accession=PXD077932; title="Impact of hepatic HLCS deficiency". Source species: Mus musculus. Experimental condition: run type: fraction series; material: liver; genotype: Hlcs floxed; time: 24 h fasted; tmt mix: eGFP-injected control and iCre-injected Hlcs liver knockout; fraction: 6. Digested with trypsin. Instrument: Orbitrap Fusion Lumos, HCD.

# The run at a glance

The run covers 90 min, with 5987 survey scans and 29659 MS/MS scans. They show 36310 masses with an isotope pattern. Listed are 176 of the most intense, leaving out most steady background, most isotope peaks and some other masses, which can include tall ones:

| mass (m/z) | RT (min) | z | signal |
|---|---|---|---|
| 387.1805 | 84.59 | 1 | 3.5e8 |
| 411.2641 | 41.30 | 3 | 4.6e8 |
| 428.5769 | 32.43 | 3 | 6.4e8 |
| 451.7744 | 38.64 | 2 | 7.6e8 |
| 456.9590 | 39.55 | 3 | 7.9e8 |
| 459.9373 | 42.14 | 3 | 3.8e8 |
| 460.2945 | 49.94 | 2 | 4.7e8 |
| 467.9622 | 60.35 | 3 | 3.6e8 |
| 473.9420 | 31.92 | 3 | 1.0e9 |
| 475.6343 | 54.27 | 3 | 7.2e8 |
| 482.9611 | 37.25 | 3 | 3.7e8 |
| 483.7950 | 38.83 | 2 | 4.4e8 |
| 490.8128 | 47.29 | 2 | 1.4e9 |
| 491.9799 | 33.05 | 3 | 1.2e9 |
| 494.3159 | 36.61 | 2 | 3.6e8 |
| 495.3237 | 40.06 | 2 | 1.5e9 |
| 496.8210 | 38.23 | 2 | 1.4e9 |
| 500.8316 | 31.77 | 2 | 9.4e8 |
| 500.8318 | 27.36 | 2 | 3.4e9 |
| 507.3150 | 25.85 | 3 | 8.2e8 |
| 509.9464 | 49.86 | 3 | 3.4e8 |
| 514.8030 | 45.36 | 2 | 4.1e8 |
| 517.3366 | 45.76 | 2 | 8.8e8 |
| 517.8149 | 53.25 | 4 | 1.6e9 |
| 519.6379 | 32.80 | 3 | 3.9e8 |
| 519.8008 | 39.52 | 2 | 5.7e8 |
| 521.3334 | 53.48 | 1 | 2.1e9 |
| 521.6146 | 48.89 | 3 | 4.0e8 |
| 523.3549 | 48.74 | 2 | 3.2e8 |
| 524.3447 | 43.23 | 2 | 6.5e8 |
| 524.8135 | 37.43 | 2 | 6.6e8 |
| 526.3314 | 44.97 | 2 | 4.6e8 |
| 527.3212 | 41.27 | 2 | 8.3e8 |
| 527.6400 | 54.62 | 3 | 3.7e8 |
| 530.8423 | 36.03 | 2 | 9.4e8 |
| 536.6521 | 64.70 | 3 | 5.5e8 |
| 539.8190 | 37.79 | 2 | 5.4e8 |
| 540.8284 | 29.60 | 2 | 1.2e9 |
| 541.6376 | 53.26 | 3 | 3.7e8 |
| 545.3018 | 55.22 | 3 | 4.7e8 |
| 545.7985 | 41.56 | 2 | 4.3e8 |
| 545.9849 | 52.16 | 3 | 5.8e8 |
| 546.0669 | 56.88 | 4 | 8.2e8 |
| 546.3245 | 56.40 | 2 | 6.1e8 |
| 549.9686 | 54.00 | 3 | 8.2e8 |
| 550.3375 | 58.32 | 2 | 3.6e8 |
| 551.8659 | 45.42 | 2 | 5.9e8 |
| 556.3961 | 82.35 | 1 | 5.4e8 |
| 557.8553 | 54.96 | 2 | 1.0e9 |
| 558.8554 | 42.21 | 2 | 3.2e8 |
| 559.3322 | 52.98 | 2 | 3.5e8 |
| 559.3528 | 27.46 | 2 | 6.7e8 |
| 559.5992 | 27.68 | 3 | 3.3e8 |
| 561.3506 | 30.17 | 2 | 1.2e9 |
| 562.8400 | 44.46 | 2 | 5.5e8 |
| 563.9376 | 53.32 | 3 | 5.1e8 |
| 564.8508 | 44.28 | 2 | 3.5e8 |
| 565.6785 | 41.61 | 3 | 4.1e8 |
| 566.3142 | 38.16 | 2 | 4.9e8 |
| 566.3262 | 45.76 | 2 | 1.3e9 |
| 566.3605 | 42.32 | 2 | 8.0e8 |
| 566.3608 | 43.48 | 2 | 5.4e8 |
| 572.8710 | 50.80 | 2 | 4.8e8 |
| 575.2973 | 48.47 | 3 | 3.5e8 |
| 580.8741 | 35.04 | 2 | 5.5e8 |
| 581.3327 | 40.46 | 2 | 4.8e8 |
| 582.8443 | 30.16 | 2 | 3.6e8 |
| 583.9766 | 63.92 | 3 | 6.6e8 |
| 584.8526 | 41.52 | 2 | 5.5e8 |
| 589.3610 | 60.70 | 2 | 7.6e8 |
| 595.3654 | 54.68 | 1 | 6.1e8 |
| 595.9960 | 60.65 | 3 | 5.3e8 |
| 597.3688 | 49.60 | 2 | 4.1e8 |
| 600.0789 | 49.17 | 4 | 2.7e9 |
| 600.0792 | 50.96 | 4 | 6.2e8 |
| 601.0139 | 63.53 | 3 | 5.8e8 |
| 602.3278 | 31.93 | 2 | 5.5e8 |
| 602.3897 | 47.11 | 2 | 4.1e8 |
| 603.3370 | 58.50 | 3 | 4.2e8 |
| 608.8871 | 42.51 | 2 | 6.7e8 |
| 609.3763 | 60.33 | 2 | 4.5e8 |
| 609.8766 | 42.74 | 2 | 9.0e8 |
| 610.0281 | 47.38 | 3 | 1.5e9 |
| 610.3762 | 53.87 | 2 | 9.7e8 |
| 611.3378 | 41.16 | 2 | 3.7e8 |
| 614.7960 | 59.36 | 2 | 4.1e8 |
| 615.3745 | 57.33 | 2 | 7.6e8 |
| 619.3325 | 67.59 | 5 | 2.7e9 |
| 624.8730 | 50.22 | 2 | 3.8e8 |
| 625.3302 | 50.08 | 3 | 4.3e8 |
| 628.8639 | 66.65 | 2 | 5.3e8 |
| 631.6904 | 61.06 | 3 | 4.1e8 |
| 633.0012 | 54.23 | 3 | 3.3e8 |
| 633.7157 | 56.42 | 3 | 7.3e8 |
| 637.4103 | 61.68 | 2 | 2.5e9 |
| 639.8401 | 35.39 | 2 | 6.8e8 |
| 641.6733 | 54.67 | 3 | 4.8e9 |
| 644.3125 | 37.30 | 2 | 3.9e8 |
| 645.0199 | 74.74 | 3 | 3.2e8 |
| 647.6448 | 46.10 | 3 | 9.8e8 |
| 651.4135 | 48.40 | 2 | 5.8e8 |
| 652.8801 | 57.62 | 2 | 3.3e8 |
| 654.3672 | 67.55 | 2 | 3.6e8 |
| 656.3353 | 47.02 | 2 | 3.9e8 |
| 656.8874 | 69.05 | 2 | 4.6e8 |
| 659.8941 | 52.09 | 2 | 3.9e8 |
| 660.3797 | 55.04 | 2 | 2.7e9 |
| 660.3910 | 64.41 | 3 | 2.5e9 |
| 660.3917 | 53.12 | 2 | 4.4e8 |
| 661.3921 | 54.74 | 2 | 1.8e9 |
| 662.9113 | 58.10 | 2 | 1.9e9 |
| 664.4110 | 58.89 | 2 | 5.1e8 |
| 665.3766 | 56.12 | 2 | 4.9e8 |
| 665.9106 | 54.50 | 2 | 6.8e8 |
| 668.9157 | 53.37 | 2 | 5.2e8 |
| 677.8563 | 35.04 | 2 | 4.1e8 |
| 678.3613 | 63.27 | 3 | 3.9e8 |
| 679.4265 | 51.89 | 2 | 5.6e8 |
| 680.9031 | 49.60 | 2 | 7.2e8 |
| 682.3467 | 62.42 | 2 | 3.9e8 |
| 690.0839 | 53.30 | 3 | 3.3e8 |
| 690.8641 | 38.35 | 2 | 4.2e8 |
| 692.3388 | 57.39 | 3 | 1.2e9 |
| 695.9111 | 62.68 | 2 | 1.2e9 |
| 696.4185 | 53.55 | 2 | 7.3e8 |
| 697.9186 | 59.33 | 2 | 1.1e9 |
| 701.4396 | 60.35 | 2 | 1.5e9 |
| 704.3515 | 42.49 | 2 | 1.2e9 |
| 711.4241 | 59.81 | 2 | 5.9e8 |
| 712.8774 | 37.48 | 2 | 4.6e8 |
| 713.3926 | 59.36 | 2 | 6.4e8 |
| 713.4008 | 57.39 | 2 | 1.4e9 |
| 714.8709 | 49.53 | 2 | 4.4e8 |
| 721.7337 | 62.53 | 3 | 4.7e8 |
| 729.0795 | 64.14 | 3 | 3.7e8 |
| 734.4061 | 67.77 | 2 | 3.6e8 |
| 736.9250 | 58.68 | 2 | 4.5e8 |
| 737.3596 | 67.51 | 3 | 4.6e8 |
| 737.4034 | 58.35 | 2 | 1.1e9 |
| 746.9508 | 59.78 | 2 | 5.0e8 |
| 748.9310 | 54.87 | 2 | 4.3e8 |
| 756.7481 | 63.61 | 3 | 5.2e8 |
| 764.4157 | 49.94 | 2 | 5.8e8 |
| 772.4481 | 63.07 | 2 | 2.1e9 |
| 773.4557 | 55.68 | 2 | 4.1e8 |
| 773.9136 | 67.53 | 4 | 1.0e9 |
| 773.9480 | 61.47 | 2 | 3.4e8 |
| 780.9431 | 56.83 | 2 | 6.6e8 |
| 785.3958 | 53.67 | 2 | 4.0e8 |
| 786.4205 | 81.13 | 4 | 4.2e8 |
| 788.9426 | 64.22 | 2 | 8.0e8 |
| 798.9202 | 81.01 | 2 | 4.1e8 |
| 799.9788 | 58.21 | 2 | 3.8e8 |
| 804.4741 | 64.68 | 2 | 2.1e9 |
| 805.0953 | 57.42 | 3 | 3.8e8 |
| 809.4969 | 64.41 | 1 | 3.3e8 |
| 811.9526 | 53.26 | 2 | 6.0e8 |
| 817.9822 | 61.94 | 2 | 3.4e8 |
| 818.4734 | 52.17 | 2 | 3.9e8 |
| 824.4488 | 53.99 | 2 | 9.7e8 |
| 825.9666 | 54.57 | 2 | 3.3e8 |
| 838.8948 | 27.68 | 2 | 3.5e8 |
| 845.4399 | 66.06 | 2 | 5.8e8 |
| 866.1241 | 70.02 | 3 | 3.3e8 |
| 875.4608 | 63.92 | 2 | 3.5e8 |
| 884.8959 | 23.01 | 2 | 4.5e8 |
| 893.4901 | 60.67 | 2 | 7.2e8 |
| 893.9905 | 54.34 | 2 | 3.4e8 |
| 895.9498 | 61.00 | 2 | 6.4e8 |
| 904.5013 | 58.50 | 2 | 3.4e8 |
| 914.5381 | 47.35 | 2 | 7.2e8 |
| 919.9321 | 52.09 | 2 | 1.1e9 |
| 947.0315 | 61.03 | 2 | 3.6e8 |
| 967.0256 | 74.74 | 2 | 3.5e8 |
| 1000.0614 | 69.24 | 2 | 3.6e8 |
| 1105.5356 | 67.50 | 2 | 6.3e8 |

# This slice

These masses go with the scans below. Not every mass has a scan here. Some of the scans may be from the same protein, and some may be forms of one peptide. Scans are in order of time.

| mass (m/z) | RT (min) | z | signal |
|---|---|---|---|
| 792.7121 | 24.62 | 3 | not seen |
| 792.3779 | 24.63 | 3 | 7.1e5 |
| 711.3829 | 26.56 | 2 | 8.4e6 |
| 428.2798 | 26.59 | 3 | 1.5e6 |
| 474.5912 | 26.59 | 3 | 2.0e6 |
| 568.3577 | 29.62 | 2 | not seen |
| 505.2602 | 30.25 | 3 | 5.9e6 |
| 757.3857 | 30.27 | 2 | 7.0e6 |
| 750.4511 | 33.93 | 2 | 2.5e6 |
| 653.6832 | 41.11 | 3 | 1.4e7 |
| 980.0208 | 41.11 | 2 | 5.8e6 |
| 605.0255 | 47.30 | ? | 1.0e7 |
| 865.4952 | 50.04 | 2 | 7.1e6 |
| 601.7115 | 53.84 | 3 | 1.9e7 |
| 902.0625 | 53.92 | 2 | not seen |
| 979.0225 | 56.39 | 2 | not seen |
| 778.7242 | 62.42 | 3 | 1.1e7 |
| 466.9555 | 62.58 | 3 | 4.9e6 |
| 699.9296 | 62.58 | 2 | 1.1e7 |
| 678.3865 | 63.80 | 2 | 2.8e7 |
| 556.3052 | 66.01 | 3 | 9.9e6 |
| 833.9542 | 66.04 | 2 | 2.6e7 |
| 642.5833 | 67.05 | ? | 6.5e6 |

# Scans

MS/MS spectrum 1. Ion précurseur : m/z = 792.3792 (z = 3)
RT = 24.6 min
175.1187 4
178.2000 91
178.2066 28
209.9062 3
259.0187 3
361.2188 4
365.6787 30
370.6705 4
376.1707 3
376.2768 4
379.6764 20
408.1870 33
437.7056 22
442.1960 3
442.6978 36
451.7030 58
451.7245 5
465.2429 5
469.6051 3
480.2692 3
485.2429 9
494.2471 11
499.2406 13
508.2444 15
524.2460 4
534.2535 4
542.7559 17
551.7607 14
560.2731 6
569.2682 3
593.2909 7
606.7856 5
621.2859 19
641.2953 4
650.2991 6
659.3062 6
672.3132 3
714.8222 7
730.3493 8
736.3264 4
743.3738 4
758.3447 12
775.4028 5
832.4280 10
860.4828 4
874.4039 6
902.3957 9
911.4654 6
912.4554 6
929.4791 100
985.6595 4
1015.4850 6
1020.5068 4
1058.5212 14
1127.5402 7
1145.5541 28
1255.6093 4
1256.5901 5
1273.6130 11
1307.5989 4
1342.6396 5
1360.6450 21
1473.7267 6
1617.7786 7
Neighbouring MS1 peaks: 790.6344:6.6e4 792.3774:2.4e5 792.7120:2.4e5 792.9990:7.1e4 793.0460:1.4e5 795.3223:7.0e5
Best match: [TMT6plex]-GSC[Carbamidomethyl]SHGSISQSEPGSNNVVSR
ID confidence: very strong
Other contenders: none in contention
Peak identities:
175.1187,y(1)
361.2188,y(3)
370.6705,b(5)-H2O++
379.6764,b(5)++
408.1870,b(6)++
442.1960,internal QSEP
442.6978,b(7)-H2O++
451.7030,b(7)++
465.2429,y(9)++
499.2406,b(8)-H2O++
508.2444,b(8)++
534.2535,b(3)
542.7559,b(9)-H2O++
551.7607,b(9)++
569.2682,internal PGSNNV
593.2909,a(4)
606.7856,b(10)-H2O++
621.2859,b(4)
650.2991,b(11)-H2O++
659.3062,b(11)++
672.3132,y(13)-NH3++
714.8222,b(12)-H2O++
730.3493,a(5)
758.3447,b(5)
775.4028,y(7)
832.4280,y(8)
874.4039,a(7)
902.3957,b(7)
911.4654,y(9)-H2O
912.4554,y(9)-NH3
929.4791,y(9)
1015.4850,b(8)
1058.5212,y(10)
1127.5402,y(11)-H2O
1145.5541,y(11)
1255.6093,y(12)-H2O
1256.5901,y(12)-NH3
1273.6130,y(12)
1342.6396,y(13)-H2O
1360.6450,y(13)
1473.7267,y(14)
1617.7786,y(16)

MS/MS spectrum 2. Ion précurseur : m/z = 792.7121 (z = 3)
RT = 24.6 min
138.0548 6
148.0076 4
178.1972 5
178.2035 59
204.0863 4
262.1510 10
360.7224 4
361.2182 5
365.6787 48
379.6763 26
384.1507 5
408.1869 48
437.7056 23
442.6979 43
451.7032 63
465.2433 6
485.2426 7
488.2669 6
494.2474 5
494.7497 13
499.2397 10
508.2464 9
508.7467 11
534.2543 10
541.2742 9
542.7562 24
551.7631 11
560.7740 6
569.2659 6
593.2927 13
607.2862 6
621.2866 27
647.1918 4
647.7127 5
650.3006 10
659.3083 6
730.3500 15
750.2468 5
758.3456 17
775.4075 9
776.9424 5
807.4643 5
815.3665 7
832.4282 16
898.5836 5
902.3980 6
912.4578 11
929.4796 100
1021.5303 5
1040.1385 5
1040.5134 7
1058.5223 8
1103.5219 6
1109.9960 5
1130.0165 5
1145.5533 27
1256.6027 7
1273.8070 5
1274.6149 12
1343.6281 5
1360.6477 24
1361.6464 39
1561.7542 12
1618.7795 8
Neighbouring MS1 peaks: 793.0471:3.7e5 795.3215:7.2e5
Best match: [TMT6plex]-GSC[Carbamidomethyl]SHGSISQSEPGSNNVVSR at M+1
ID confidence: very strong
Other contenders: none in contention
Peak identities:
262.1510,y(2)
361.2182,y(3)
379.6763,b(5)++
408.1869,b(6)++
442.6979,b(7)-H2O++
451.7032,b(7)++
465.2433,y(9)++
499.2397,b(8)-H2O++
508.2464,b(8)++
508.7467,b(8)++ 13C
534.2543,b(3)
542.7562,b(9)-H2O++
551.7631,b(9)++
569.2659,internal PGSNNV
593.2927,a(4)
621.2866,b(4)
650.3006,b(11)-H2O++
659.3083,b(11)++
730.3500,a(5)
758.3456,b(5)
775.4075,y(7)
815.3665,b(6)
832.4282,y(8)
902.3980,b(7)
912.4578,y(9)-NH3
929.4796,y(9)
1040.5134,y(10)-H2O
1058.5223,y(10)
1145.5533,y(11)
1343.6281,y(13)-NH3
1360.6477,y(13)
1361.6464,y(13) 13C

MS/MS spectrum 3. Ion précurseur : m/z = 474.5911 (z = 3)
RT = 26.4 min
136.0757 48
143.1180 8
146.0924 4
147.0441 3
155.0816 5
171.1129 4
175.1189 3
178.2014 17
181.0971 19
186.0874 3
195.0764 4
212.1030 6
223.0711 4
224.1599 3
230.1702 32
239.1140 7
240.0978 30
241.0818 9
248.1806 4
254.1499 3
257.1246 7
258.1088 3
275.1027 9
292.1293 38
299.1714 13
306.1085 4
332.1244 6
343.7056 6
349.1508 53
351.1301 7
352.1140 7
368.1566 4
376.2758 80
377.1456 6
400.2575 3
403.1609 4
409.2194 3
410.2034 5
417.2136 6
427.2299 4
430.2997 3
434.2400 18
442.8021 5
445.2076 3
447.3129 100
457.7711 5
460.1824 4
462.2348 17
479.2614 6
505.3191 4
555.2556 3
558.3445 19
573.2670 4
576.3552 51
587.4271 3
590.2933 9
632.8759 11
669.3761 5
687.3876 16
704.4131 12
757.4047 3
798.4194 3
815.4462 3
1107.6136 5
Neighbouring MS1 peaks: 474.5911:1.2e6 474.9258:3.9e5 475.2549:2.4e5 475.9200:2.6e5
Best match: YQGLQQQEAK[TMT6plex]
ID confidence: very strong
Other contenders: none in contention
Peak identities:
136.0757,Imm-Y
143.1180,internal GL-CO
171.1129,internal GL
186.0874,internal QG
224.1599,y(2)++
230.1702,intact tag
240.0978,internal QE-H2O
257.1246,internal QQ
258.1088,internal QE
275.1027,b(2)-NH3
292.1293,b(2)
299.1714,internal QGL
332.1244,b(3)-NH3
343.7056,y(4)-H2O++
349.1508,b(3)
376.2758,y(1)
427.2299,internal QGLQ
434.2400,a(4)
445.2076,b(4)-NH3
447.3129,y(2)
462.2348,b(4)
558.3445,y(3)-H2O
573.2670,b(5)-NH3
576.3552,y(3)
590.2933,b(5)
687.3876,y(4)-NH3
704.4131,y(4)
815.4462,y(5)-NH3

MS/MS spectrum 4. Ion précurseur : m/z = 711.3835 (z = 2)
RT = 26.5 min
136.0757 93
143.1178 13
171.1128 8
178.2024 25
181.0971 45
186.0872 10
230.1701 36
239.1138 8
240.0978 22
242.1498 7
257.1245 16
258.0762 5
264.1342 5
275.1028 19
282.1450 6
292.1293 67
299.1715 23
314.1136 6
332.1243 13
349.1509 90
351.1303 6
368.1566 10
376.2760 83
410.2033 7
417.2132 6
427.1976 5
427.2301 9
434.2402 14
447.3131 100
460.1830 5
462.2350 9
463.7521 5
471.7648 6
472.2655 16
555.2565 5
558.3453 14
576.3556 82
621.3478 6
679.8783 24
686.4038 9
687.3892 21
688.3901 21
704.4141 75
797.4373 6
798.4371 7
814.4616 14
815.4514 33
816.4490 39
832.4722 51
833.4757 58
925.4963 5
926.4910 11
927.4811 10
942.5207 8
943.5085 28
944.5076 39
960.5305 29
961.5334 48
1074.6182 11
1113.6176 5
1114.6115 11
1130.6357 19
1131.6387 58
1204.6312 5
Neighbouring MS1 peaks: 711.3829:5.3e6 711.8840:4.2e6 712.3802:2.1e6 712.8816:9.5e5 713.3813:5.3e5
Same neutral mass as scan 3, in a different charge state and at about the same time. The peaks in common include that scan's b(2), b(3), b(4), y(1), y(2), y(3) and y(4).
Best match: YQGLQQQEAK[TMT6plex]
ID confidence: very strong
Other contenders: none in contention
Peak identities:
136.0757,Imm-Y
143.1178,internal GL-CO
171.1128,internal GL
186.0872,internal QG
230.1701,intact tag
242.1498,internal LQ
257.1245,internal QQ
264.1342,a(2)
275.1028,b(2)-NH3
292.1293,b(2)
299.1715,internal QGL
332.1243,b(3)-NH3
349.1509,b(3)
376.2760,y(1)
427.2301,internal QGLQ
434.2402,a(4)
447.3131,y(2)
462.2350,b(4)
471.7648,y(6)-H2O++
558.3453,y(3)-H2O
576.3556,y(3)
686.4038,y(4)-H2O
687.3892,y(4)-NH3
704.4141,y(4)
814.4616,y(5)-H2O
815.4514,y(5)-NH3
832.4722,y(5)
942.5207,y(6)-H2O
943.5085,y(6)-NH3
960.5305,y(6)
1113.6176,y(8)-NH3
1130.6357,y(8)

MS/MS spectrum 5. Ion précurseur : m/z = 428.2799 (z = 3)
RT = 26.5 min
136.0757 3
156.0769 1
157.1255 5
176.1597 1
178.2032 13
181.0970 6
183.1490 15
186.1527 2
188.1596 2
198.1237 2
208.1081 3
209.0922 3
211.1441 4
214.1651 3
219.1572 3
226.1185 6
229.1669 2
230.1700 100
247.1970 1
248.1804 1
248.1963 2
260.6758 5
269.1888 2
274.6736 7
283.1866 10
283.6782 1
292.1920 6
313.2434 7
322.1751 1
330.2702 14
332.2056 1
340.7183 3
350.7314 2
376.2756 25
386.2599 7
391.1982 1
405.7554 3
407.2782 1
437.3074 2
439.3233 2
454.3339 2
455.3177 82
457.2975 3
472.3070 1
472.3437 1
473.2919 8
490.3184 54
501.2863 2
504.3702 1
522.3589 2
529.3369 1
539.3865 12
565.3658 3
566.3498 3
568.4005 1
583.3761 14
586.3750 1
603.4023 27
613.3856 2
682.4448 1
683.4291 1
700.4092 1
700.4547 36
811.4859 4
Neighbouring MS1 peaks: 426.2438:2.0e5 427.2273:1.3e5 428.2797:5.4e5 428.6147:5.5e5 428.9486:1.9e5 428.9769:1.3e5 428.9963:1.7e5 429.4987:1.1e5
Best match: K[TMT6plex]PQPLNK[TMT6plex]
ID confidence: weak
Other contenders: [TMT6plex]-KPQPLNK[TMT6plex] (very weak)
The doubt is over which residue is modified.
Peak identities under the best match:
183.1490,internal PL-CO
198.1237,internal PQ-CO
211.1441,internal PL
219.1572,b(2)-H2O++
226.1185,internal PQ
230.1700,intact tag
283.1866,b(3)-H2O++
283.6782,b(3)-NH3++
292.1920,b(3)++
330.2702,a(1)
332.2056,b(4)-NH3++
340.7183,b(4)++
350.7314,y(4)++
376.2756,y(1)
437.3074,b(2)-H2O
455.3177,b(2)
472.3070,y(2)-H2O
473.2919,y(2)-NH3
490.3184,y(2)
565.3658,b(3)-H2O
566.3498,b(3)-NH3
583.3761,b(3)
586.3750,y(3)-NH3
603.4023,y(3)
682.4448,y(4)-H2O
683.4291,y(4)-NH3
700.4547,y(4)
811.4859,y(5)-NH3

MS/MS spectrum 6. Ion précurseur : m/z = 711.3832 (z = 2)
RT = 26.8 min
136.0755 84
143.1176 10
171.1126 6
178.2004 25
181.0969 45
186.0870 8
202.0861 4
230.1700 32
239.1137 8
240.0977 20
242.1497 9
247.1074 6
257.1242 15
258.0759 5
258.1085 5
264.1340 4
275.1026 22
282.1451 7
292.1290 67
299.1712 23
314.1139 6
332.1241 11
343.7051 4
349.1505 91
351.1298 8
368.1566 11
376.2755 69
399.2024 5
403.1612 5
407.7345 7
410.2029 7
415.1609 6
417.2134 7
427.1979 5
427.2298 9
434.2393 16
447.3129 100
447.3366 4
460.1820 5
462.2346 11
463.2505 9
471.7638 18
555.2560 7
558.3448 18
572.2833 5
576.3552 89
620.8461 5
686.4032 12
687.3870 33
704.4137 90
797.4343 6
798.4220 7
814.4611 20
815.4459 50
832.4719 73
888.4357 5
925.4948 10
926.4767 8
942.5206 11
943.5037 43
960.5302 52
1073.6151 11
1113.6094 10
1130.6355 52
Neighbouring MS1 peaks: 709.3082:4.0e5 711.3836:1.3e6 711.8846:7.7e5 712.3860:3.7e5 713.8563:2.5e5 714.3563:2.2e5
Same neutral mass as scan 3, at another charge and at about the same time. Shared peaks include scan 3's b(2), b(3), b(4), y(1), y(2), y(3) and y(4).
Best match: YQGLQQQEAK[TMT6plex]
ID confidence: very strong
Other contenders: none in contention
Peak identities:
136.0755,Imm-Y
143.1176,internal GL-CO
171.1126,internal GL
186.0870,internal QG
230.1700,intact tag
240.0977,internal QE-H2O
242.1497,internal LQ
257.1242,internal QQ
258.1085,internal QE
264.1340,a(2)
275.1026,b(2)-NH3
292.1290,b(2)
299.1712,internal QGL
332.1241,b(3)-NH3
349.1505,b(3)
376.2755,y(1)
407.7345,y(5)-H2O++
427.2298,internal QGLQ
434.2393,a(4)
447.3129,y(2)
462.2346,b(4)
471.7638,y(6)-H2O++
558.3448,y(3)-H2O
572.2833,b(5)-H2O
576.3552,y(3)
620.8461,y(9)-H2O++
686.4032,y(4)-H2O
687.3870,y(4)-NH3
704.4137,y(4)
814.4611,y(5)-H2O
815.4459,y(5)-NH3
832.4719,y(5)
942.5206,y(6)-H2O
943.5037,y(6)-NH3
960.5302,y(6)
1073.6151,y(7)
1113.6094,y(8)-NH3
1130.6355,y(8)

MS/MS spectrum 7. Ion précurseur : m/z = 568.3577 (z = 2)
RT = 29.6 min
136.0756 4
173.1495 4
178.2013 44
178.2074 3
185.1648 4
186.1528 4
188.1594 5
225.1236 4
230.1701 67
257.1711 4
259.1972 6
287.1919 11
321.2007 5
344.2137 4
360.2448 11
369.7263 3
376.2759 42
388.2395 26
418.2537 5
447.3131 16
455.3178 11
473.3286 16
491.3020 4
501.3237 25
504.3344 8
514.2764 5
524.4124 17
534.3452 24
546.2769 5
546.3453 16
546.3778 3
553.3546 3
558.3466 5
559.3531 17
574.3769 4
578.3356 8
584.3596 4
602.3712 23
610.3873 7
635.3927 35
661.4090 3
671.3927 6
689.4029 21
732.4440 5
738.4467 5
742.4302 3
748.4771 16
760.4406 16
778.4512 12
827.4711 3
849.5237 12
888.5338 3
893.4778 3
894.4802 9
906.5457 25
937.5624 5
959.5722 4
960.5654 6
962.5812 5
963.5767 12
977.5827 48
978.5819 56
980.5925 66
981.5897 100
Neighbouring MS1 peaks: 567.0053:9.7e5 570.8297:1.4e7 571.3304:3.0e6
Best match: [TMT6plex]-GTITSAK[TMT6plex]
ID confidence: very strong
Other contenders: none in contention
Peak identities:
230.1701,intact tag
259.1972,a(1)
287.1919,b(1)
360.2448,a(2)
376.2759,y(1)
388.2395,b(2)
447.3131,y(2)
473.3286,a(3)
501.3237,b(3)
534.3452,y(3)
559.3531,precursor-H2O++
574.3769,a(4)
584.3596,b(4)-H2O
602.3712,b(4)
635.3927,y(4)
661.4090,a(5)
671.3927,b(5)-H2O
689.4029,b(5)
732.4440,a(6)
742.4302,b(6)-H2O
748.4771,y(5)
760.4406,b(6)
849.5237,y(6)

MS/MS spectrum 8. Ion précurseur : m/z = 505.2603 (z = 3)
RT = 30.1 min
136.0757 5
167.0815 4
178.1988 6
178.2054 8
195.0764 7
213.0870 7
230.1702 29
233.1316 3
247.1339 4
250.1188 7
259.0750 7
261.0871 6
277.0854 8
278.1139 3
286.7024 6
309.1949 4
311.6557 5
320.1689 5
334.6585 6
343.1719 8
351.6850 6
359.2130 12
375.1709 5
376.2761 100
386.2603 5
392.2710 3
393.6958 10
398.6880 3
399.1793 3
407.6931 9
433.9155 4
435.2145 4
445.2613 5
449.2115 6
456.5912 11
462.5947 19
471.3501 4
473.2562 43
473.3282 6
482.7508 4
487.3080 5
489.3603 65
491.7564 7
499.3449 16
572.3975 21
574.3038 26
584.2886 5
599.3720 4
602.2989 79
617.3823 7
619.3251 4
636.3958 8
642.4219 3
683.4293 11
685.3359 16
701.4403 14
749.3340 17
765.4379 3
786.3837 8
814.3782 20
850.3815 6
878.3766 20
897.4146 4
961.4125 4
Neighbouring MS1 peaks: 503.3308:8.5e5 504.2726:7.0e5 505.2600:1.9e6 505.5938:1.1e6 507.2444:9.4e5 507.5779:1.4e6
Best match: [TMT6plex]-ENEM[Oxidation]EM[Oxidation]IK[TMT6plex]
ID confidence: very strong
Other contenders: none in contention
Peak identities:
230.1702,intact tag
259.0750,internal EM[Oxidation]-H2O
277.0854,internal EM[Oxidation]
359.2130,b(1)
376.2761,y(1)
445.2613,a(2)
471.3501,y(2)-H2O
473.2562,b(2)
489.3603,y(2)
572.3975,y(3)-CH4SO
574.3038,a(3)
584.2886,b(3)-H2O
602.2989,b(3)
636.3958,y(3)
685.3359,b(4)-CH4SO
701.4403,y(4)-CH4SO
749.3340,b(4)
765.4379,y(4)
814.3782,b(5)-CH4SO
850.3815,a(5)
878.3766,b(5)
961.4125,b(6)-CH4SO

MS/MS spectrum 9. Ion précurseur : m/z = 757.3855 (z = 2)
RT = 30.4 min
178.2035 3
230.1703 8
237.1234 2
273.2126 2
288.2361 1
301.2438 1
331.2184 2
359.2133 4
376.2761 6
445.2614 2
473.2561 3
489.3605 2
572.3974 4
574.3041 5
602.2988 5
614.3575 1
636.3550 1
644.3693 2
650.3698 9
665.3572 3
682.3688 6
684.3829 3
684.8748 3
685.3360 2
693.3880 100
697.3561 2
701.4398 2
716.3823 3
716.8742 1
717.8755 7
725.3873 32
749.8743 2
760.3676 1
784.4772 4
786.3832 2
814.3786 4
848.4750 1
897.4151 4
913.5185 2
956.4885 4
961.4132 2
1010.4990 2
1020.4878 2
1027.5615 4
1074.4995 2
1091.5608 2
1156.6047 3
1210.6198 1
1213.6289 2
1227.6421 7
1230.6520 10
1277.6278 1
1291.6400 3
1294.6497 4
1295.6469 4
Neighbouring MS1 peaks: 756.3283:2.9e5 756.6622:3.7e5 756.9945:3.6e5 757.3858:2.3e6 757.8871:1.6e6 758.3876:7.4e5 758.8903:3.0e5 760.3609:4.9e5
The same neutral mass as scan 8, in a different charge state and at about the same time. The peaks in common include scan 8's b(1), b(2), b(3), y(1) and y(2).
Best match: [TMT6plex]-ENEM[Oxidation]EM[Oxidation]IK[TMT6plex]
ID confidence: strong
Other contenders: none in contention
Peak identities:
230.1703,intact tag
331.2184,a(1)
359.2133,b(1)
376.2761,y(1)
445.2614,a(2)
473.2561,b(2)
489.3605,y(2)
572.3974,y(3)-CH4SO
574.3041,a(3)
602.2988,b(3)
685.3360,b(4)-CH4SO
701.4398,y(4)-CH4SO
725.3873,precursor-CH4SO++
814.3786,b(5)-CH4SO
848.4750,y(5)-CH4SO
961.4132,b(6)-CH4SO
1074.4995,b(7)-CH4SO
1091.5608,y(7)-CH4SO

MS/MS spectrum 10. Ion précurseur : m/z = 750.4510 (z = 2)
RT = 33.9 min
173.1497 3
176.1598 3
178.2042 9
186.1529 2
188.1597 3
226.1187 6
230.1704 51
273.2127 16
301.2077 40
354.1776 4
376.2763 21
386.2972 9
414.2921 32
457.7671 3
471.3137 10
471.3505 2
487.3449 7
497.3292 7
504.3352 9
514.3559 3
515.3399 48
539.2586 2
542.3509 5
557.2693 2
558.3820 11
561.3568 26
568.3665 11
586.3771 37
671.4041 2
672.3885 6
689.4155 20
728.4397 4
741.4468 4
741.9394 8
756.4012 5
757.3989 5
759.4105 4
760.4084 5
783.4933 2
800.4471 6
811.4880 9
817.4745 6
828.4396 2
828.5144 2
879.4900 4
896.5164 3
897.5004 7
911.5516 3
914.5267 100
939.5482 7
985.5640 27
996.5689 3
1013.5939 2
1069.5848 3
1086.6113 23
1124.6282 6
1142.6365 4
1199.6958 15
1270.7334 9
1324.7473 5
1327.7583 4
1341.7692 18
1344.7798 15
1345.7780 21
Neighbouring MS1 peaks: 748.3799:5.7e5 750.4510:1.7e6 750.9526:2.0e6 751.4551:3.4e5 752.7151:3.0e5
Best match: [TMT6plex]-ALTAPQQGQK[TMT6plex]
ID confidence: very strong
Other contenders: none in contention
Peak identities:
226.1187,internal PQ
230.1704,intact tag
273.2127,a(1)
301.2077,b(1)
354.1776,internal PQQ
376.2763,y(1)
386.2972,a(2)
414.2921,b(2)
457.7671,y(6)++
487.3449,a(3)
497.3292,b(3)-H2O
504.3352,y(2)
515.3399,b(3)
539.2586,internal PQQGQ
558.3820,a(4)
561.3568,y(3)
568.3665,b(4)-H2O
586.3771,b(4)
671.4041,y(4)-H2O
672.3885,y(4)-NH3
689.4155,y(4)
741.4468,precursor-H2O++
741.9394,precursor-NH3++
783.4933,a(6)
800.4471,y(5)-NH3
811.4880,b(6)
817.4745,y(5)
897.5004,y(6)-NH3
911.5516,a(7)
914.5267,y(6)
939.5482,b(7)
985.5640,y(7)
996.5689,b(8)
1069.5848,y(8)-NH3
1086.6113,y(8)
1124.6282,b(9)
1199.6958,y(9)

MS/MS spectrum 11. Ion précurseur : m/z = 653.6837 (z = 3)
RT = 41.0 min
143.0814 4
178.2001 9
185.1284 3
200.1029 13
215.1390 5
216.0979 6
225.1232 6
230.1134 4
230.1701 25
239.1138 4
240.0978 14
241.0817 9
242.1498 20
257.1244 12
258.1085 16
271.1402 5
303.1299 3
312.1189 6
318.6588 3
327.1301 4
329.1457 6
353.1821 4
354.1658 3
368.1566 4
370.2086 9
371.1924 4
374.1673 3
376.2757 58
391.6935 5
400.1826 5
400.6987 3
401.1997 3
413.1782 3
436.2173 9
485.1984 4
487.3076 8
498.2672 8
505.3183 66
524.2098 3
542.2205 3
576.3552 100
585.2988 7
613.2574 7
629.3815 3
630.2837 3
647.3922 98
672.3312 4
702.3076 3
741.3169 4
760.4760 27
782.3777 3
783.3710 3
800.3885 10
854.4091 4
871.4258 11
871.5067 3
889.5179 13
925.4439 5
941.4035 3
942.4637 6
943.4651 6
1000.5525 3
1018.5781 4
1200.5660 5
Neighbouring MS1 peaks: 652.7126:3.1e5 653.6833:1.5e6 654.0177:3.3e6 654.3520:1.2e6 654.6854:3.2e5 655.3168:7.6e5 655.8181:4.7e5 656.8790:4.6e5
Best match: LQQQSSQAAQELAAEK[TMT6plex]
ID confidence: very strong
Other contenders: none in contention
Peak identities:
143.0814,internal AA
185.1284,internal LA
200.1029,internal QA
216.0979,internal QS
225.1232,b(2)-NH3
230.1134,internal QE-CO
230.1701,intact tag
240.0978,internal QE-H2O
242.1498,b(2)
257.1244,internal QQ
258.1085,internal QE
271.1402,internal QAA
303.1299,internal QSS
329.1457,internal AQE
353.1821,b(3)-NH3
370.2086,b(3)
371.1924,internal QEL
374.1673,internal SSQA
376.2757,y(1)
400.1826,internal AAQE
487.3076,y(2)-H2O
498.2672,b(4)
505.3183,y(2)
576.3552,y(3)
585.2988,b(5)
629.3815,y(4)-H2O
647.3922,y(4)
672.3312,b(6)
760.4760,y(5)
782.3777,b(7)-H2O
800.3885,b(7)
871.4258,b(8)
871.5067,y(6)-H2O
889.5179,y(6)
925.4439,b(9)-NH3
942.4637,b(9)
943.4651,b(9) 13C
1000.5525,y(7)-NH3

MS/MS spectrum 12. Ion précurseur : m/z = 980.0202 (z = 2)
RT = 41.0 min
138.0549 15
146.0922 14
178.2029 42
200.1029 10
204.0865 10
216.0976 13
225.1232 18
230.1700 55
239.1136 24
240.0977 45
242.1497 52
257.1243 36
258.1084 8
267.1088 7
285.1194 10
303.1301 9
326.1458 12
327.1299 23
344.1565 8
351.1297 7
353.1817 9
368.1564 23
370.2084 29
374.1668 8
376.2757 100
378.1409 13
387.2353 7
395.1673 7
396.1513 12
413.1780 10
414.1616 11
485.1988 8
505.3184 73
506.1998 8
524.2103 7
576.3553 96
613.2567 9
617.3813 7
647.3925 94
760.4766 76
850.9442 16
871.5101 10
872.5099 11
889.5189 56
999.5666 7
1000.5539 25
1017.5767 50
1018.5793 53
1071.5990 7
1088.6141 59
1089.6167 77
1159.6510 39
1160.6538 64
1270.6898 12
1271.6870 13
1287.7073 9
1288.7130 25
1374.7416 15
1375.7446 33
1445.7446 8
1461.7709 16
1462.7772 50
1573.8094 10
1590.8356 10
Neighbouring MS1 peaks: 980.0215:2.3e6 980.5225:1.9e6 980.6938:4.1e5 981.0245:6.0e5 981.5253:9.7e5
The same neutral mass as scan 11, at another charge and at about the same time. Recurring here: scan 11's b(2), b(3), y(1), y(2), y(3), y(4), y(5) and y(6).
Best match: LQQQSSQAAQELAAEK[TMT6plex]
ID confidence: very strong
Other contenders: none in contention
Peak identities:
200.1029,internal QA
216.0976,internal QS
225.1232,b(2)-NH3
230.1700,intact tag
240.0977,internal QE-H2O
242.1497,b(2)
257.1243,internal QQ
258.1084,internal QE
285.1194,internal QSS-H2O
303.1301,internal QSS
326.1458,internal QQS-H2O
344.1565,internal QQS
353.1817,b(3)-NH3
370.2084,b(3)
374.1668,internal SSQA
376.2757,y(1)
505.3184,y(2)
576.3553,y(3)
647.3925,y(4)
760.4766,y(5)
871.5101,y(6)-H2O
872.5099,y(6)-H2O 13C
889.5189,y(6)
999.5666,y(7)-H2O
1000.5539,y(7)-NH3
1017.5767,y(7)
1018.5793,y(7) 13C
1088.6141,y(8)
1089.6167,y(8) 13C
1159.6510,y(9)
1270.6898,y(10)-NH3
1271.6870,y(10)-NH3 13C
1287.7073,y(10)
1374.7416,y(11)
1461.7709,y(12)

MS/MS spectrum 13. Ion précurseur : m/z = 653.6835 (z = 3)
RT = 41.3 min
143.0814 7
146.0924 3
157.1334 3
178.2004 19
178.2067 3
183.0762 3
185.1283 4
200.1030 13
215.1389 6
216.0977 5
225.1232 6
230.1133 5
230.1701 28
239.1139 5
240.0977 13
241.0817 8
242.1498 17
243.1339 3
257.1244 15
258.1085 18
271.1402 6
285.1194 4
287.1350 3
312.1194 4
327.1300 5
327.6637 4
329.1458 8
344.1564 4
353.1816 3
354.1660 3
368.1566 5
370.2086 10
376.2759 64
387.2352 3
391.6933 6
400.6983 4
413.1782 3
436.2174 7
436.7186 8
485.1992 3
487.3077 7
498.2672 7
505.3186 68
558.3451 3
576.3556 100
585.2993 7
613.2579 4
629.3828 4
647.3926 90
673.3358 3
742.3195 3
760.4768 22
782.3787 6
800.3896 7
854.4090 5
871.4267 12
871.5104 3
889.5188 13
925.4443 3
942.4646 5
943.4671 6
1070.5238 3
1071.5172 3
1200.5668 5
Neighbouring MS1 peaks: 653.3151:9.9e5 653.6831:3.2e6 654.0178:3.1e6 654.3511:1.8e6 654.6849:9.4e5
Same precursor as scan 11 and at about the same time. The peaks in common include that scan's b(8), b(9), y(1), y(2), y(3), y(4), y(5) and y(6).
Best match: LQQQSSQAAQELAAEK[TMT6plex]
ID confidence: very strong
Other contenders: none in contention
Peak identities:
143.0814,internal AA
157.1334,internal LA-CO
185.1283,internal LA
200.1030,internal QA
215.1389,internal EL-CO
216.0977,internal QS
225.1232,b(2)-NH3
230.1133,internal QE-CO
230.1701,intact tag
240.0977,internal QE-H2O
242.1498,b(2)
243.1339,internal EL
257.1244,internal QQ
258.1085,internal QE
271.1402,internal QAA
287.1350,internal SQA
329.1458,internal AQE
344.1564,internal QQS
353.1816,b(3)-NH3
370.2086,b(3)
376.2759,y(1)
487.3077,y(2)-H2O
498.2672,b(4)
505.3186,y(2)
558.3451,y(3)-H2O
576.3556,y(3)
585.2993,b(5)
629.3828,y(4)-H2O
647.3926,y(4)
760.4768,y(5)
782.3787,b(7)-H2O
800.3896,b(7)
871.4267,b(8)
871.5104,y(6)-H2O
889.5188,y(6)
925.4443,b(9)-NH3
942.4646,b(9)
943.4671,b(9) 13C
1070.5238,b(10)

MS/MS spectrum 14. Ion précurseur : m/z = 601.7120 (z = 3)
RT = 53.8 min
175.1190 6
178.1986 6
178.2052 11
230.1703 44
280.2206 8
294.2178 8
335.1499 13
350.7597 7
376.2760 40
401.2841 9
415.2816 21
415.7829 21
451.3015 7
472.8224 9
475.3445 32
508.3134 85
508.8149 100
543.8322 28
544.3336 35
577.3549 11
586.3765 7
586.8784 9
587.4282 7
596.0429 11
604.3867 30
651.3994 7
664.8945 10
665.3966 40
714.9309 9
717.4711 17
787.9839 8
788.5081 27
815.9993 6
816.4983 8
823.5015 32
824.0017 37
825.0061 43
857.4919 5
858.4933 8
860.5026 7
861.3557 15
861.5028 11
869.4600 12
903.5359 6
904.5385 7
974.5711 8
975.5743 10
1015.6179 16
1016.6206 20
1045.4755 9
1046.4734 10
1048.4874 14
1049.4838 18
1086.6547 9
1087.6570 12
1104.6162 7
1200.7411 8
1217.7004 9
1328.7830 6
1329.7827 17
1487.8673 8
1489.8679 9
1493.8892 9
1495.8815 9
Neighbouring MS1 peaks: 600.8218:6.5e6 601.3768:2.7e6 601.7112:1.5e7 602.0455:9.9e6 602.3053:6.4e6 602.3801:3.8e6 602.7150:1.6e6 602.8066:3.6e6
Best match: [TMT6plex]-K[TMT6plex]LEADALEVK[TMT6plex]
ID confidence: very strong
Other contenders: none in contention
Peak identities:
230.1703,intact tag
294.2178,b(1)++
350.7597,b(2)++
376.2760,y(1)
415.2816,b(3)++
415.7829,b(3)++ 13C
475.3445,y(2)
508.3134,b(5)++
508.8149,b(5)++ 13C
543.8322,b(6)++
544.3336,b(6)++ 13C
586.3765,y(3)-H2O
587.4282,b(1)
604.3867,y(3)
664.8945,b(8)++
717.4711,y(4)
788.5081,y(5)
903.5359,y(6)
904.5385,y(6) 13C
974.5711,y(7)
1015.6179,b(5)
1016.6206,b(5) 13C
1086.6547,b(6)
1328.7830,b(8)

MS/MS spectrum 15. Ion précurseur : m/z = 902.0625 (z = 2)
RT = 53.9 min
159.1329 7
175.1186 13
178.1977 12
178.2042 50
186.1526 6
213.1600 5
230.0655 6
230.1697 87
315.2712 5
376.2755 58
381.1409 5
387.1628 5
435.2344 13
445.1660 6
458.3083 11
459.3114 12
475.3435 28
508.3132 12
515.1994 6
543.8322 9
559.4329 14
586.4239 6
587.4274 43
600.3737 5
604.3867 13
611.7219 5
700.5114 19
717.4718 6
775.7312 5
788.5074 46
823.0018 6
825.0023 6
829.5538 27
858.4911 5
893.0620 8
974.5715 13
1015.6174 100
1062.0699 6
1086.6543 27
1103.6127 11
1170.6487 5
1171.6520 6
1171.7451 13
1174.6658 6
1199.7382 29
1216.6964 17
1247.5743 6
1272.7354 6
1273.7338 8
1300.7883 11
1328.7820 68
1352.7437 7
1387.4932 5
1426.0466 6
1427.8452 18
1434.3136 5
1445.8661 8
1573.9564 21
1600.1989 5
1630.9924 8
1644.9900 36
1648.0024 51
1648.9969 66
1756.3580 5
The same neutral mass as scan 14, in a different charge state and at about the same time. Shared peaks include scan 14's b(6)++, b(8), y(1), y(2), y(3), y(4), y(5) and y(7).
Best match: [TMT6plex]-K[TMT6plex]LEADALEVK[TMT6plex]
ID confidence: very strong
Other contenders: none in contention
Peak identities:
230.1697,intact tag
376.2755,y(1)
475.3435,y(2)
508.3132,b(5)++
543.8322,b(6)++
559.4329,a(1)
587.4274,b(1)
600.3737,b(7)++
604.3867,y(3)
700.5114,b(2)
717.4718,y(4)
788.5074,y(5)
829.5538,b(3)
893.0620,precursor-H2O++
974.5715,y(7)
1015.6174,b(5)
1086.6543,b(6)
1103.6127,y(8)
1171.7451,a(7)
1199.7382,b(7)
1216.6964,y(9)
1300.7883,a(8)
1328.7820,b(8)
1427.8452,b(9)

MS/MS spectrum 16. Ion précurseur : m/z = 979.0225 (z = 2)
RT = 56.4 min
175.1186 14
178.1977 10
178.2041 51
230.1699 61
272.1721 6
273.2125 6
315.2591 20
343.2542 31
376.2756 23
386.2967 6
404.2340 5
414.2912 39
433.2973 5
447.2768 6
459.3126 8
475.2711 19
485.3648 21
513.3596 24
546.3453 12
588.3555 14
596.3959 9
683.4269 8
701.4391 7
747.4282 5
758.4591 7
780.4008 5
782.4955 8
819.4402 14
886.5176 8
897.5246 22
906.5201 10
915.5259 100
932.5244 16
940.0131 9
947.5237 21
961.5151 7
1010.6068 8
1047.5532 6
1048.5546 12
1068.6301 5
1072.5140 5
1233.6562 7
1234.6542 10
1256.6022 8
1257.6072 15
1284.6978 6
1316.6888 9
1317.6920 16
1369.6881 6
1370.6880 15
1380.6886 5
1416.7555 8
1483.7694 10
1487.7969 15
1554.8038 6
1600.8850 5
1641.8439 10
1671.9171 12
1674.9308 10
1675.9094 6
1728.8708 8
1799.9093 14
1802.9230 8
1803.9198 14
Best match: [TMT6plex]-SSAILGQYQAYSGQVR
ID confidence: strong
Other contenders: none in contention
Peak identities:
175.1186,y(1)
230.1699,intact tag
404.2340,b(2)
447.2768,a(3)
475.2711,b(3)
588.3555,b(4)
683.4269,b(5)-H2O
701.4391,b(5)
758.4591,b(6)
780.4008,y(7)
886.5176,b(7)
1256.6022,y(11)
1369.6881,y(12)

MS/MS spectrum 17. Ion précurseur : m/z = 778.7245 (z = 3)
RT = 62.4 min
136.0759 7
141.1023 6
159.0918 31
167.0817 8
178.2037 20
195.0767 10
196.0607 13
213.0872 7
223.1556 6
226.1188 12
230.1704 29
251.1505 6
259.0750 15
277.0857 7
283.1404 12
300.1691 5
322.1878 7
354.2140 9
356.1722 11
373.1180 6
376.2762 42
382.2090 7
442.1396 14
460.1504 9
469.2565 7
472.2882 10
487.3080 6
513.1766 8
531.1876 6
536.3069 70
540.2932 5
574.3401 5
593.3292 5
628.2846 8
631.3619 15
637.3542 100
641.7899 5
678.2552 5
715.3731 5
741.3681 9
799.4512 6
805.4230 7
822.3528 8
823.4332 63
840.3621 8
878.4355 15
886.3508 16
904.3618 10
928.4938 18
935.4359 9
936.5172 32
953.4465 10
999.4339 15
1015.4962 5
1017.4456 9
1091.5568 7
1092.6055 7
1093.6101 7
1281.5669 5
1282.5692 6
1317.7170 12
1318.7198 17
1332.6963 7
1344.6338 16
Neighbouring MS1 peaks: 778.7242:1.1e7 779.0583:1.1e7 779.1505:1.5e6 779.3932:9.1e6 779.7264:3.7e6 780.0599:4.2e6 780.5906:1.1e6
Best match: EM[Oxidation]NSAFAHLPQGVLWTC[Carbamidomethyl]K[TMT6plex]
ID confidence: very strong
Other contenders: none in contention
Peak identities:
159.0918,Imm-W
213.0872,b(2)-CH4SO
223.1556,internal HL-CO
226.1188,internal PQ
230.1704,intact tag
251.1505,internal HL
259.0750,b(2)-H2O
277.0857,b(2)
283.1404,internal PQG
300.1691,internal LW
322.1878,internal AHL
356.1722,internal FAH
373.1180,b(3)-H2O
376.2762,y(1)
382.2090,internal PQGV
460.1504,b(4)-H2O
469.2565,internal FAHL
531.1876,b(5)-H2O
536.3069,y(2)
637.3542,y(3)
678.2552,b(6)-H2O
805.4230,y(4)-H2O
823.4332,y(4)
840.3621,b(8)-CH4SO
886.3508,b(8)-H2O
904.3618,b(8)
936.5172,y(5)
953.4465,b(9)-CH4SO
999.4339,b(9)-H2O
1017.4456,b(9)
1092.6055,y(7)
1093.6101,y(7) 13C
1281.5669,b(12)-H2O
1282.5692,b(12)-H2O 13C
1317.7170,y(9)
1318.7198,y(9) 13C

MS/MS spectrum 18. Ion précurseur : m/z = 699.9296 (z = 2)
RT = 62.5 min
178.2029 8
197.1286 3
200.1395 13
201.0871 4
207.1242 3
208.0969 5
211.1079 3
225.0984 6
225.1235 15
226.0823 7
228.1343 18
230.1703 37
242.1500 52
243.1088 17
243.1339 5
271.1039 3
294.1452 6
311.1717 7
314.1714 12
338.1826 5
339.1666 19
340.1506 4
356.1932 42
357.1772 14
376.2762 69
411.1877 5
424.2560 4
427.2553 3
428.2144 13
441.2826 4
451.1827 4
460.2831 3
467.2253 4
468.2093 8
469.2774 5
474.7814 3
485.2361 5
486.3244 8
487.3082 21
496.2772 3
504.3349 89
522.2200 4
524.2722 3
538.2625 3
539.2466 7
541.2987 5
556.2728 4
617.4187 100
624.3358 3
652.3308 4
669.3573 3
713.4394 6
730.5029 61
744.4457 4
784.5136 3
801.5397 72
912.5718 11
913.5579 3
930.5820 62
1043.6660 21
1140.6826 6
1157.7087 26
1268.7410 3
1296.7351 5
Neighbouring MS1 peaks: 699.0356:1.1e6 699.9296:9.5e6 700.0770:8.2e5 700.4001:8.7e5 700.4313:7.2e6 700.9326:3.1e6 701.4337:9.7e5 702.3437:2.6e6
Best match: IQNLEALLQK[TMT6plex]
ID confidence: very strong
Other contenders: none in contention
Peak identities:
200.1395,internal NL-CO
201.0871,internal EA
225.1235,b(2)-NH3
228.1343,internal NL
230.1703,intact tag
242.1500,b(2)
243.1088,internal QN
243.1339,internal LE
314.1714,internal LEA
338.1826,b(3)-H2O
339.1666,b(3)-NH3
356.1932,b(3)
357.1772,internal NLE
376.2762,y(1)
427.2553,internal LEAL
428.2144,internal NLEA
441.2826,a(4)
469.2774,b(4)
485.2361,internal QNLE
486.3244,y(2)-H2O
487.3082,y(2)-NH3
504.3349,y(2)
617.4187,y(3)
652.3308,b(6)-NH3
669.3573,b(6)
730.5029,y(4)
784.5136,y(5)-NH3
801.5397,y(5)
912.5718,y(6)-H2O
913.5579,y(6)-NH3
930.5820,y(6)
1043.6660,y(7)
1140.6826,y(8)-NH3
1157.7087,y(8)
1268.7410,y(9)-NH3

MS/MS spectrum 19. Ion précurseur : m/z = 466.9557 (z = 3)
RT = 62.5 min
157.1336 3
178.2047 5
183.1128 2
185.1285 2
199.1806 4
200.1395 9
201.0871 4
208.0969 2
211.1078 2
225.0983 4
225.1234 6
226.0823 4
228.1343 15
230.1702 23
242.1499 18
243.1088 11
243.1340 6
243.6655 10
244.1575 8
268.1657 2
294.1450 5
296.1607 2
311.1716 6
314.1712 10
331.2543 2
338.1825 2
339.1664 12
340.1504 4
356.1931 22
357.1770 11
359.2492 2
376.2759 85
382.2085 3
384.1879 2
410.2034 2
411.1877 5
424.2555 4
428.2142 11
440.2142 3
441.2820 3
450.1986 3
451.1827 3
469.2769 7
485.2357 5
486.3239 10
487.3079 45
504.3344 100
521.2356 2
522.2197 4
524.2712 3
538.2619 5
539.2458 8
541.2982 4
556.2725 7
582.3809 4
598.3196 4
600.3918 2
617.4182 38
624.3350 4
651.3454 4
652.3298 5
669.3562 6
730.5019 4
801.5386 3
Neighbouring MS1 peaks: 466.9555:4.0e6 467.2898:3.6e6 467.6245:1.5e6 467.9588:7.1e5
Same neutral mass as scan 18, in a different charge state and at about the same time. Recurring here: that scan's b(3), b(4), b(6), y(1), y(2), y(3), y(4) and y(5).
Best match: IQNLEALLQK[TMT6plex]
ID confidence: very strong
Other contenders: none in contention
Peak identities:
157.1336,internal AL-CO
185.1285,internal AL
200.1395,internal NL-CO
201.0871,internal EA
225.1234,b(2)-NH3
228.1343,internal NL
230.1702,intact tag
242.1499,b(2)
243.1088,internal QN
243.1340,internal LE
244.1575,y(2)-NH3++
296.1607,internal LEA-H2O
314.1712,internal LEA
338.1825,b(3)-H2O
339.1664,b(3)-NH3
356.1931,b(3)
357.1770,internal NLE
359.2492,y(1)-NH3
376.2759,y(1)
428.2142,internal NLEA
441.2820,a(4)
469.2769,b(4)
485.2357,internal QNLE
486.3239,y(2)-H2O
487.3079,y(2)-NH3
504.3344,y(2)
598.3196,b(5)
600.3918,y(3)-NH3
617.4182,y(3)
651.3454,b(6)-H2O
652.3298,b(6)-NH3
669.3562,b(6)
730.5019,y(4)
801.5386,y(5)

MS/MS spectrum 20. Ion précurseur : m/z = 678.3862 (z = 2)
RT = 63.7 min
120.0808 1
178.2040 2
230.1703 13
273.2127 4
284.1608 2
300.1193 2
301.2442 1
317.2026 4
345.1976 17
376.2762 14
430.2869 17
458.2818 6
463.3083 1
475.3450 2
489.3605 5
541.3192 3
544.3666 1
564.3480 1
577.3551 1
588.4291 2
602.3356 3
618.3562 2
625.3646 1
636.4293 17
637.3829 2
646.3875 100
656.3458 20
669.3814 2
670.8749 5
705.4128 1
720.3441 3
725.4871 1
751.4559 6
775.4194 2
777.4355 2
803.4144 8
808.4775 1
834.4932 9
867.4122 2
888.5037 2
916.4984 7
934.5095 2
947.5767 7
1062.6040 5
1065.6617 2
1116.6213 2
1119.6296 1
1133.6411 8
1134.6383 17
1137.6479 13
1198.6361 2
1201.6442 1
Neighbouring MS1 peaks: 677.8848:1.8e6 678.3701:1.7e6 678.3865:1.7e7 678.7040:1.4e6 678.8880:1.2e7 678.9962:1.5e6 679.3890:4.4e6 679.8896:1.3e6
Best match: [TMT6plex]-DIM[Oxidation]DFLK[TMT6plex]
ID confidence: very strong
Other contenders: none in contention
Peak identities:
120.0808,Imm-F
230.1703,intact tag
317.2026,a(1)
345.1976,b(1)
376.2762,y(1)
430.2869,a(2)
458.2818,b(2)
489.3605,y(2)
541.3192,b(3)-CH4SO
636.4293,y(3)
646.3875,precursor-CH4SO++
656.3458,b(4)-CH4SO
669.3814,precursor-H2O++
720.3441,b(4)
751.4559,y(4)
803.4144,b(5)-CH4SO
834.4932,y(5)-CH4SO
867.4122,b(5)
916.4984,b(6)-CH4SO
947.5767,y(6)-CH4SO

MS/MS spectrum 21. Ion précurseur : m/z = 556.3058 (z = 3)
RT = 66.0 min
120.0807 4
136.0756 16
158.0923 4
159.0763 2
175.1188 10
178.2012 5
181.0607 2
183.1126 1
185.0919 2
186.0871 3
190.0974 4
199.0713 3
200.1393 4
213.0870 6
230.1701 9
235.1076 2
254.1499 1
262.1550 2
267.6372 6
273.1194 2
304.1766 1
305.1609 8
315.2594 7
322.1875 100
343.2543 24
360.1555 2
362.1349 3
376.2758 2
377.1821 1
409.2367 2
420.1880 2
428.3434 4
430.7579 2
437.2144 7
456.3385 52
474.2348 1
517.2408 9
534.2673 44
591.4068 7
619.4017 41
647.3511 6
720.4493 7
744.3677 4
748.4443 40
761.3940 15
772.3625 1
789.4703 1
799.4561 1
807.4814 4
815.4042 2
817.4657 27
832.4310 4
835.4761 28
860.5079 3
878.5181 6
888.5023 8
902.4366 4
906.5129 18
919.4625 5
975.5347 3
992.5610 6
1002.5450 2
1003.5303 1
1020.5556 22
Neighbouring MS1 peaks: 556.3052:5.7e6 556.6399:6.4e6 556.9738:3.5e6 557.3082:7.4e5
Best match: [TMT6plex]-LLYESANIPDFR
ID confidence: very strong
Other contenders: none in contention
Peak identities:
120.0807,Imm-F
136.0756,Imm-Y
158.0923,y(1)-NH3
159.0763,internal SA
175.1188,y(1)
185.0919,internal PD-CO
186.0871,internal AN
213.0870,internal PD
230.1701,intact tag
267.6372,y(4)++
273.1194,internal SAN
304.1766,y(2)-H2O
305.1609,y(2)-NH3
315.2594,a(1)
322.1875,y(2)
343.2543,b(1)
360.1555,internal PDF
420.1880,y(3)-NH3
428.3434,a(2)
437.2144,y(3)
456.3385,b(2)
517.2408,y(4)-NH3
534.2673,y(4)
591.4068,a(3)
619.4017,b(3)
647.3511,y(5)
720.4493,a(4)
744.3677,y(6)-NH3
748.4443,b(4)
761.3940,y(6)
807.4814,a(5)
815.4042,y(7)-NH3
817.4657,b(5)-H2O
832.4310,y(7)
835.4761,b(5)
878.5181,a(6)
888.5023,b(6)-H2O
902.4366,y(8)-NH3
906.5129,b(6)
919.4625,y(8)
992.5610,a(7)
1002.5450,b(7)-H2O
1003.5303,b(7)-NH3
1020.5556,b(7)

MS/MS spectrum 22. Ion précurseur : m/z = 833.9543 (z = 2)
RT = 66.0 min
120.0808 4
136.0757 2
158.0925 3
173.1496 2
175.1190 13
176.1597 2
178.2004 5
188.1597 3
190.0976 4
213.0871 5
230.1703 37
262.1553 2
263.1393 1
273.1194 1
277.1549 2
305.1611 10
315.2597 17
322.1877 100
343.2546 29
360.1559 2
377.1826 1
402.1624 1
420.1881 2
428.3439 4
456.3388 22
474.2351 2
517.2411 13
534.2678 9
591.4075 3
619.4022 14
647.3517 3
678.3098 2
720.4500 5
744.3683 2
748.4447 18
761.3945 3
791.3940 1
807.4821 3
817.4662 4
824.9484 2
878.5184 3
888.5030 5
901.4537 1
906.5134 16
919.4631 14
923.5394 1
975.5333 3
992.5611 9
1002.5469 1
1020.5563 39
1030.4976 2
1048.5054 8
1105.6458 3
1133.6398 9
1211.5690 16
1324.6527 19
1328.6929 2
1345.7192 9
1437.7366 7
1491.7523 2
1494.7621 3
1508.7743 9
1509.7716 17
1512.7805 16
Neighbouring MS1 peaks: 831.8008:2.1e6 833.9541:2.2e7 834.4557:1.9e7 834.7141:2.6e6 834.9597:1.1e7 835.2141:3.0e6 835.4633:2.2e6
Same neutral mass as scan 21, at another charge and at about the same time. Recurring here: that scan's b(6), b(7), y(1), y(2), y(4), y(5), y(6) and y(8).
Best match: [TMT6plex]-LLYESANIPDFR
ID confidence: very strong
Other contenders: none in contention
Peak identities:
120.0808,Imm-F
136.0757,Imm-Y
158.0925,y(1)-NH3
175.1190,y(1)
213.0871,internal PD
230.1703,intact tag
273.1194,internal SAN
277.1549,internal LY
305.1611,y(2)-NH3
315.2597,a(1)
322.1877,y(2)
343.2546,b(1)
360.1559,internal PDF
402.1624,internal ESAN
420.1881,y(3)-NH3
428.3439,a(2)
456.3388,b(2)
517.2411,y(4)-NH3
534.2678,y(4)
591.4075,a(3)
619.4022,b(3)
647.3517,y(5)
720.4500,a(4)
744.3683,y(6)-NH3
748.4447,b(4)
761.3945,y(6)
817.4662,b(5)-H2O
824.9484,precursor-H2O++
878.5184,a(6)
888.5030,b(6)-H2O
901.4537,y(8)-H2O
906.5134,b(6)
919.4631,y(8)
992.5611,a(7)
1002.5469,b(7)-H2O
1020.5563,b(7)
1030.4976,y(9)-H2O
1048.5054,y(9)
1105.6458,a(8)
1133.6398,b(8)
1211.5690,y(10)
1324.6527,y(11)
1328.6929,b(10)-NH3
1345.7192,b(10)

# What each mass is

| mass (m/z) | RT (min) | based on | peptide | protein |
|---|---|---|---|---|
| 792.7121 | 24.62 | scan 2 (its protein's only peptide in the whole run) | [TMT6plex]-GSC[Carbamidomethyl]SHGSISQSEPGSNNVVSR at M+1 | Ric1 (rests on one peptide) |
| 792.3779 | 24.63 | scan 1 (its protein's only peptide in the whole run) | [TMT6plex]-GSC[Carbamidomethyl]SHGSISQSEPGSNNVVSR | Ric1 (rests on one peptide) |
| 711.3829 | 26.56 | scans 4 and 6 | YQGLQQQEAK[TMT6plex] | Eea1 |
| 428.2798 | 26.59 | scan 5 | K[TMT6plex]PQPLNK[TMT6plex] (only a guess) | Bche, if the peptide is right |
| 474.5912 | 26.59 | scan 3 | YQGLQQQEAK[TMT6plex] | Eea1 |
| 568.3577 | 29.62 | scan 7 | [TMT6plex]-GTITSAK[TMT6plex] | Pabpc1 |
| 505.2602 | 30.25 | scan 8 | [TMT6plex]-ENEM[Oxidation]EM[Oxidation]IK[TMT6plex] | Bche |
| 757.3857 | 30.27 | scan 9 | [TMT6plex]-ENEM[Oxidation]EM[Oxidation]IK[TMT6plex] | Bche |
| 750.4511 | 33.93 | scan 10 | [TMT6plex]-ALTAPQQGQK[TMT6plex] | H6pd |
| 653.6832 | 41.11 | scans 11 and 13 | LQQQSSQAAQELAAEK[TMT6plex] | Eea1 |
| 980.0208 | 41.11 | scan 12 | LQQQSSQAAQELAAEK[TMT6plex] | Eea1 |
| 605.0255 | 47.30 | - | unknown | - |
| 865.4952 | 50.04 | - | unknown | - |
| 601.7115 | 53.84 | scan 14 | [TMT6plex]-K[TMT6plex]LEADALEVK[TMT6plex] | Eea1 |
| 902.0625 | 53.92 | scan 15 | [TMT6plex]-K[TMT6plex]LEADALEVK[TMT6plex] | Eea1 |
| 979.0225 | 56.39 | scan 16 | [TMT6plex]-SSAILGQYQAYSGQVR | H6pd |
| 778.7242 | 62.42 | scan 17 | EM[Oxidation]NSAFAHLPQGVLWTC[Carbamidomethyl]K[TMT6plex] | Ugt3a2 (or a close relative) |
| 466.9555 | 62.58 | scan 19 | IQNLEALLQK[TMT6plex] | Eea1 |
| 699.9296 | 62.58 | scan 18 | IQNLEALLQK[TMT6plex] | Eea1 |
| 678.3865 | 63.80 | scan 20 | [TMT6plex]-DIM[Oxidation]DFLK[TMT6plex] | Ugt3a2 |
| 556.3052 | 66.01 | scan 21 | [TMT6plex]-LLYESANIPDFR | Ugt3a2 |
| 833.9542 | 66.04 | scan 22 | [TMT6plex]-LLYESANIPDFR | Ugt3a2 |
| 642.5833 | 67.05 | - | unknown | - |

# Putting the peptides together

- Scans 3, 4, 6, 11, 12, 13, 14, 15, 18 and 19: 4 peptides of Early endosome antigen 1 (Eea1, Q8BL66). These scans cover residues 116-125, 525-534, 734-743 and 996-1011 of its 1411 residues.
- Scans 10 and 16: 2 peptides of GDH/6PGL endoplasmic bifunctional protein (H6pd, Q8CFX1). These scans cover residues 63-72 and 303-318 of its 789 residues.
- Scans 17, 20, 21 and 22: 3 peptides of UDP-glucuronosyltransferase 3A2 (Ugt3a2, Q8JZZ0). These scans cover residues 56-67, 128-134 and 315-332 of its 523 residues. 1 of the peptides could also come from a close relative.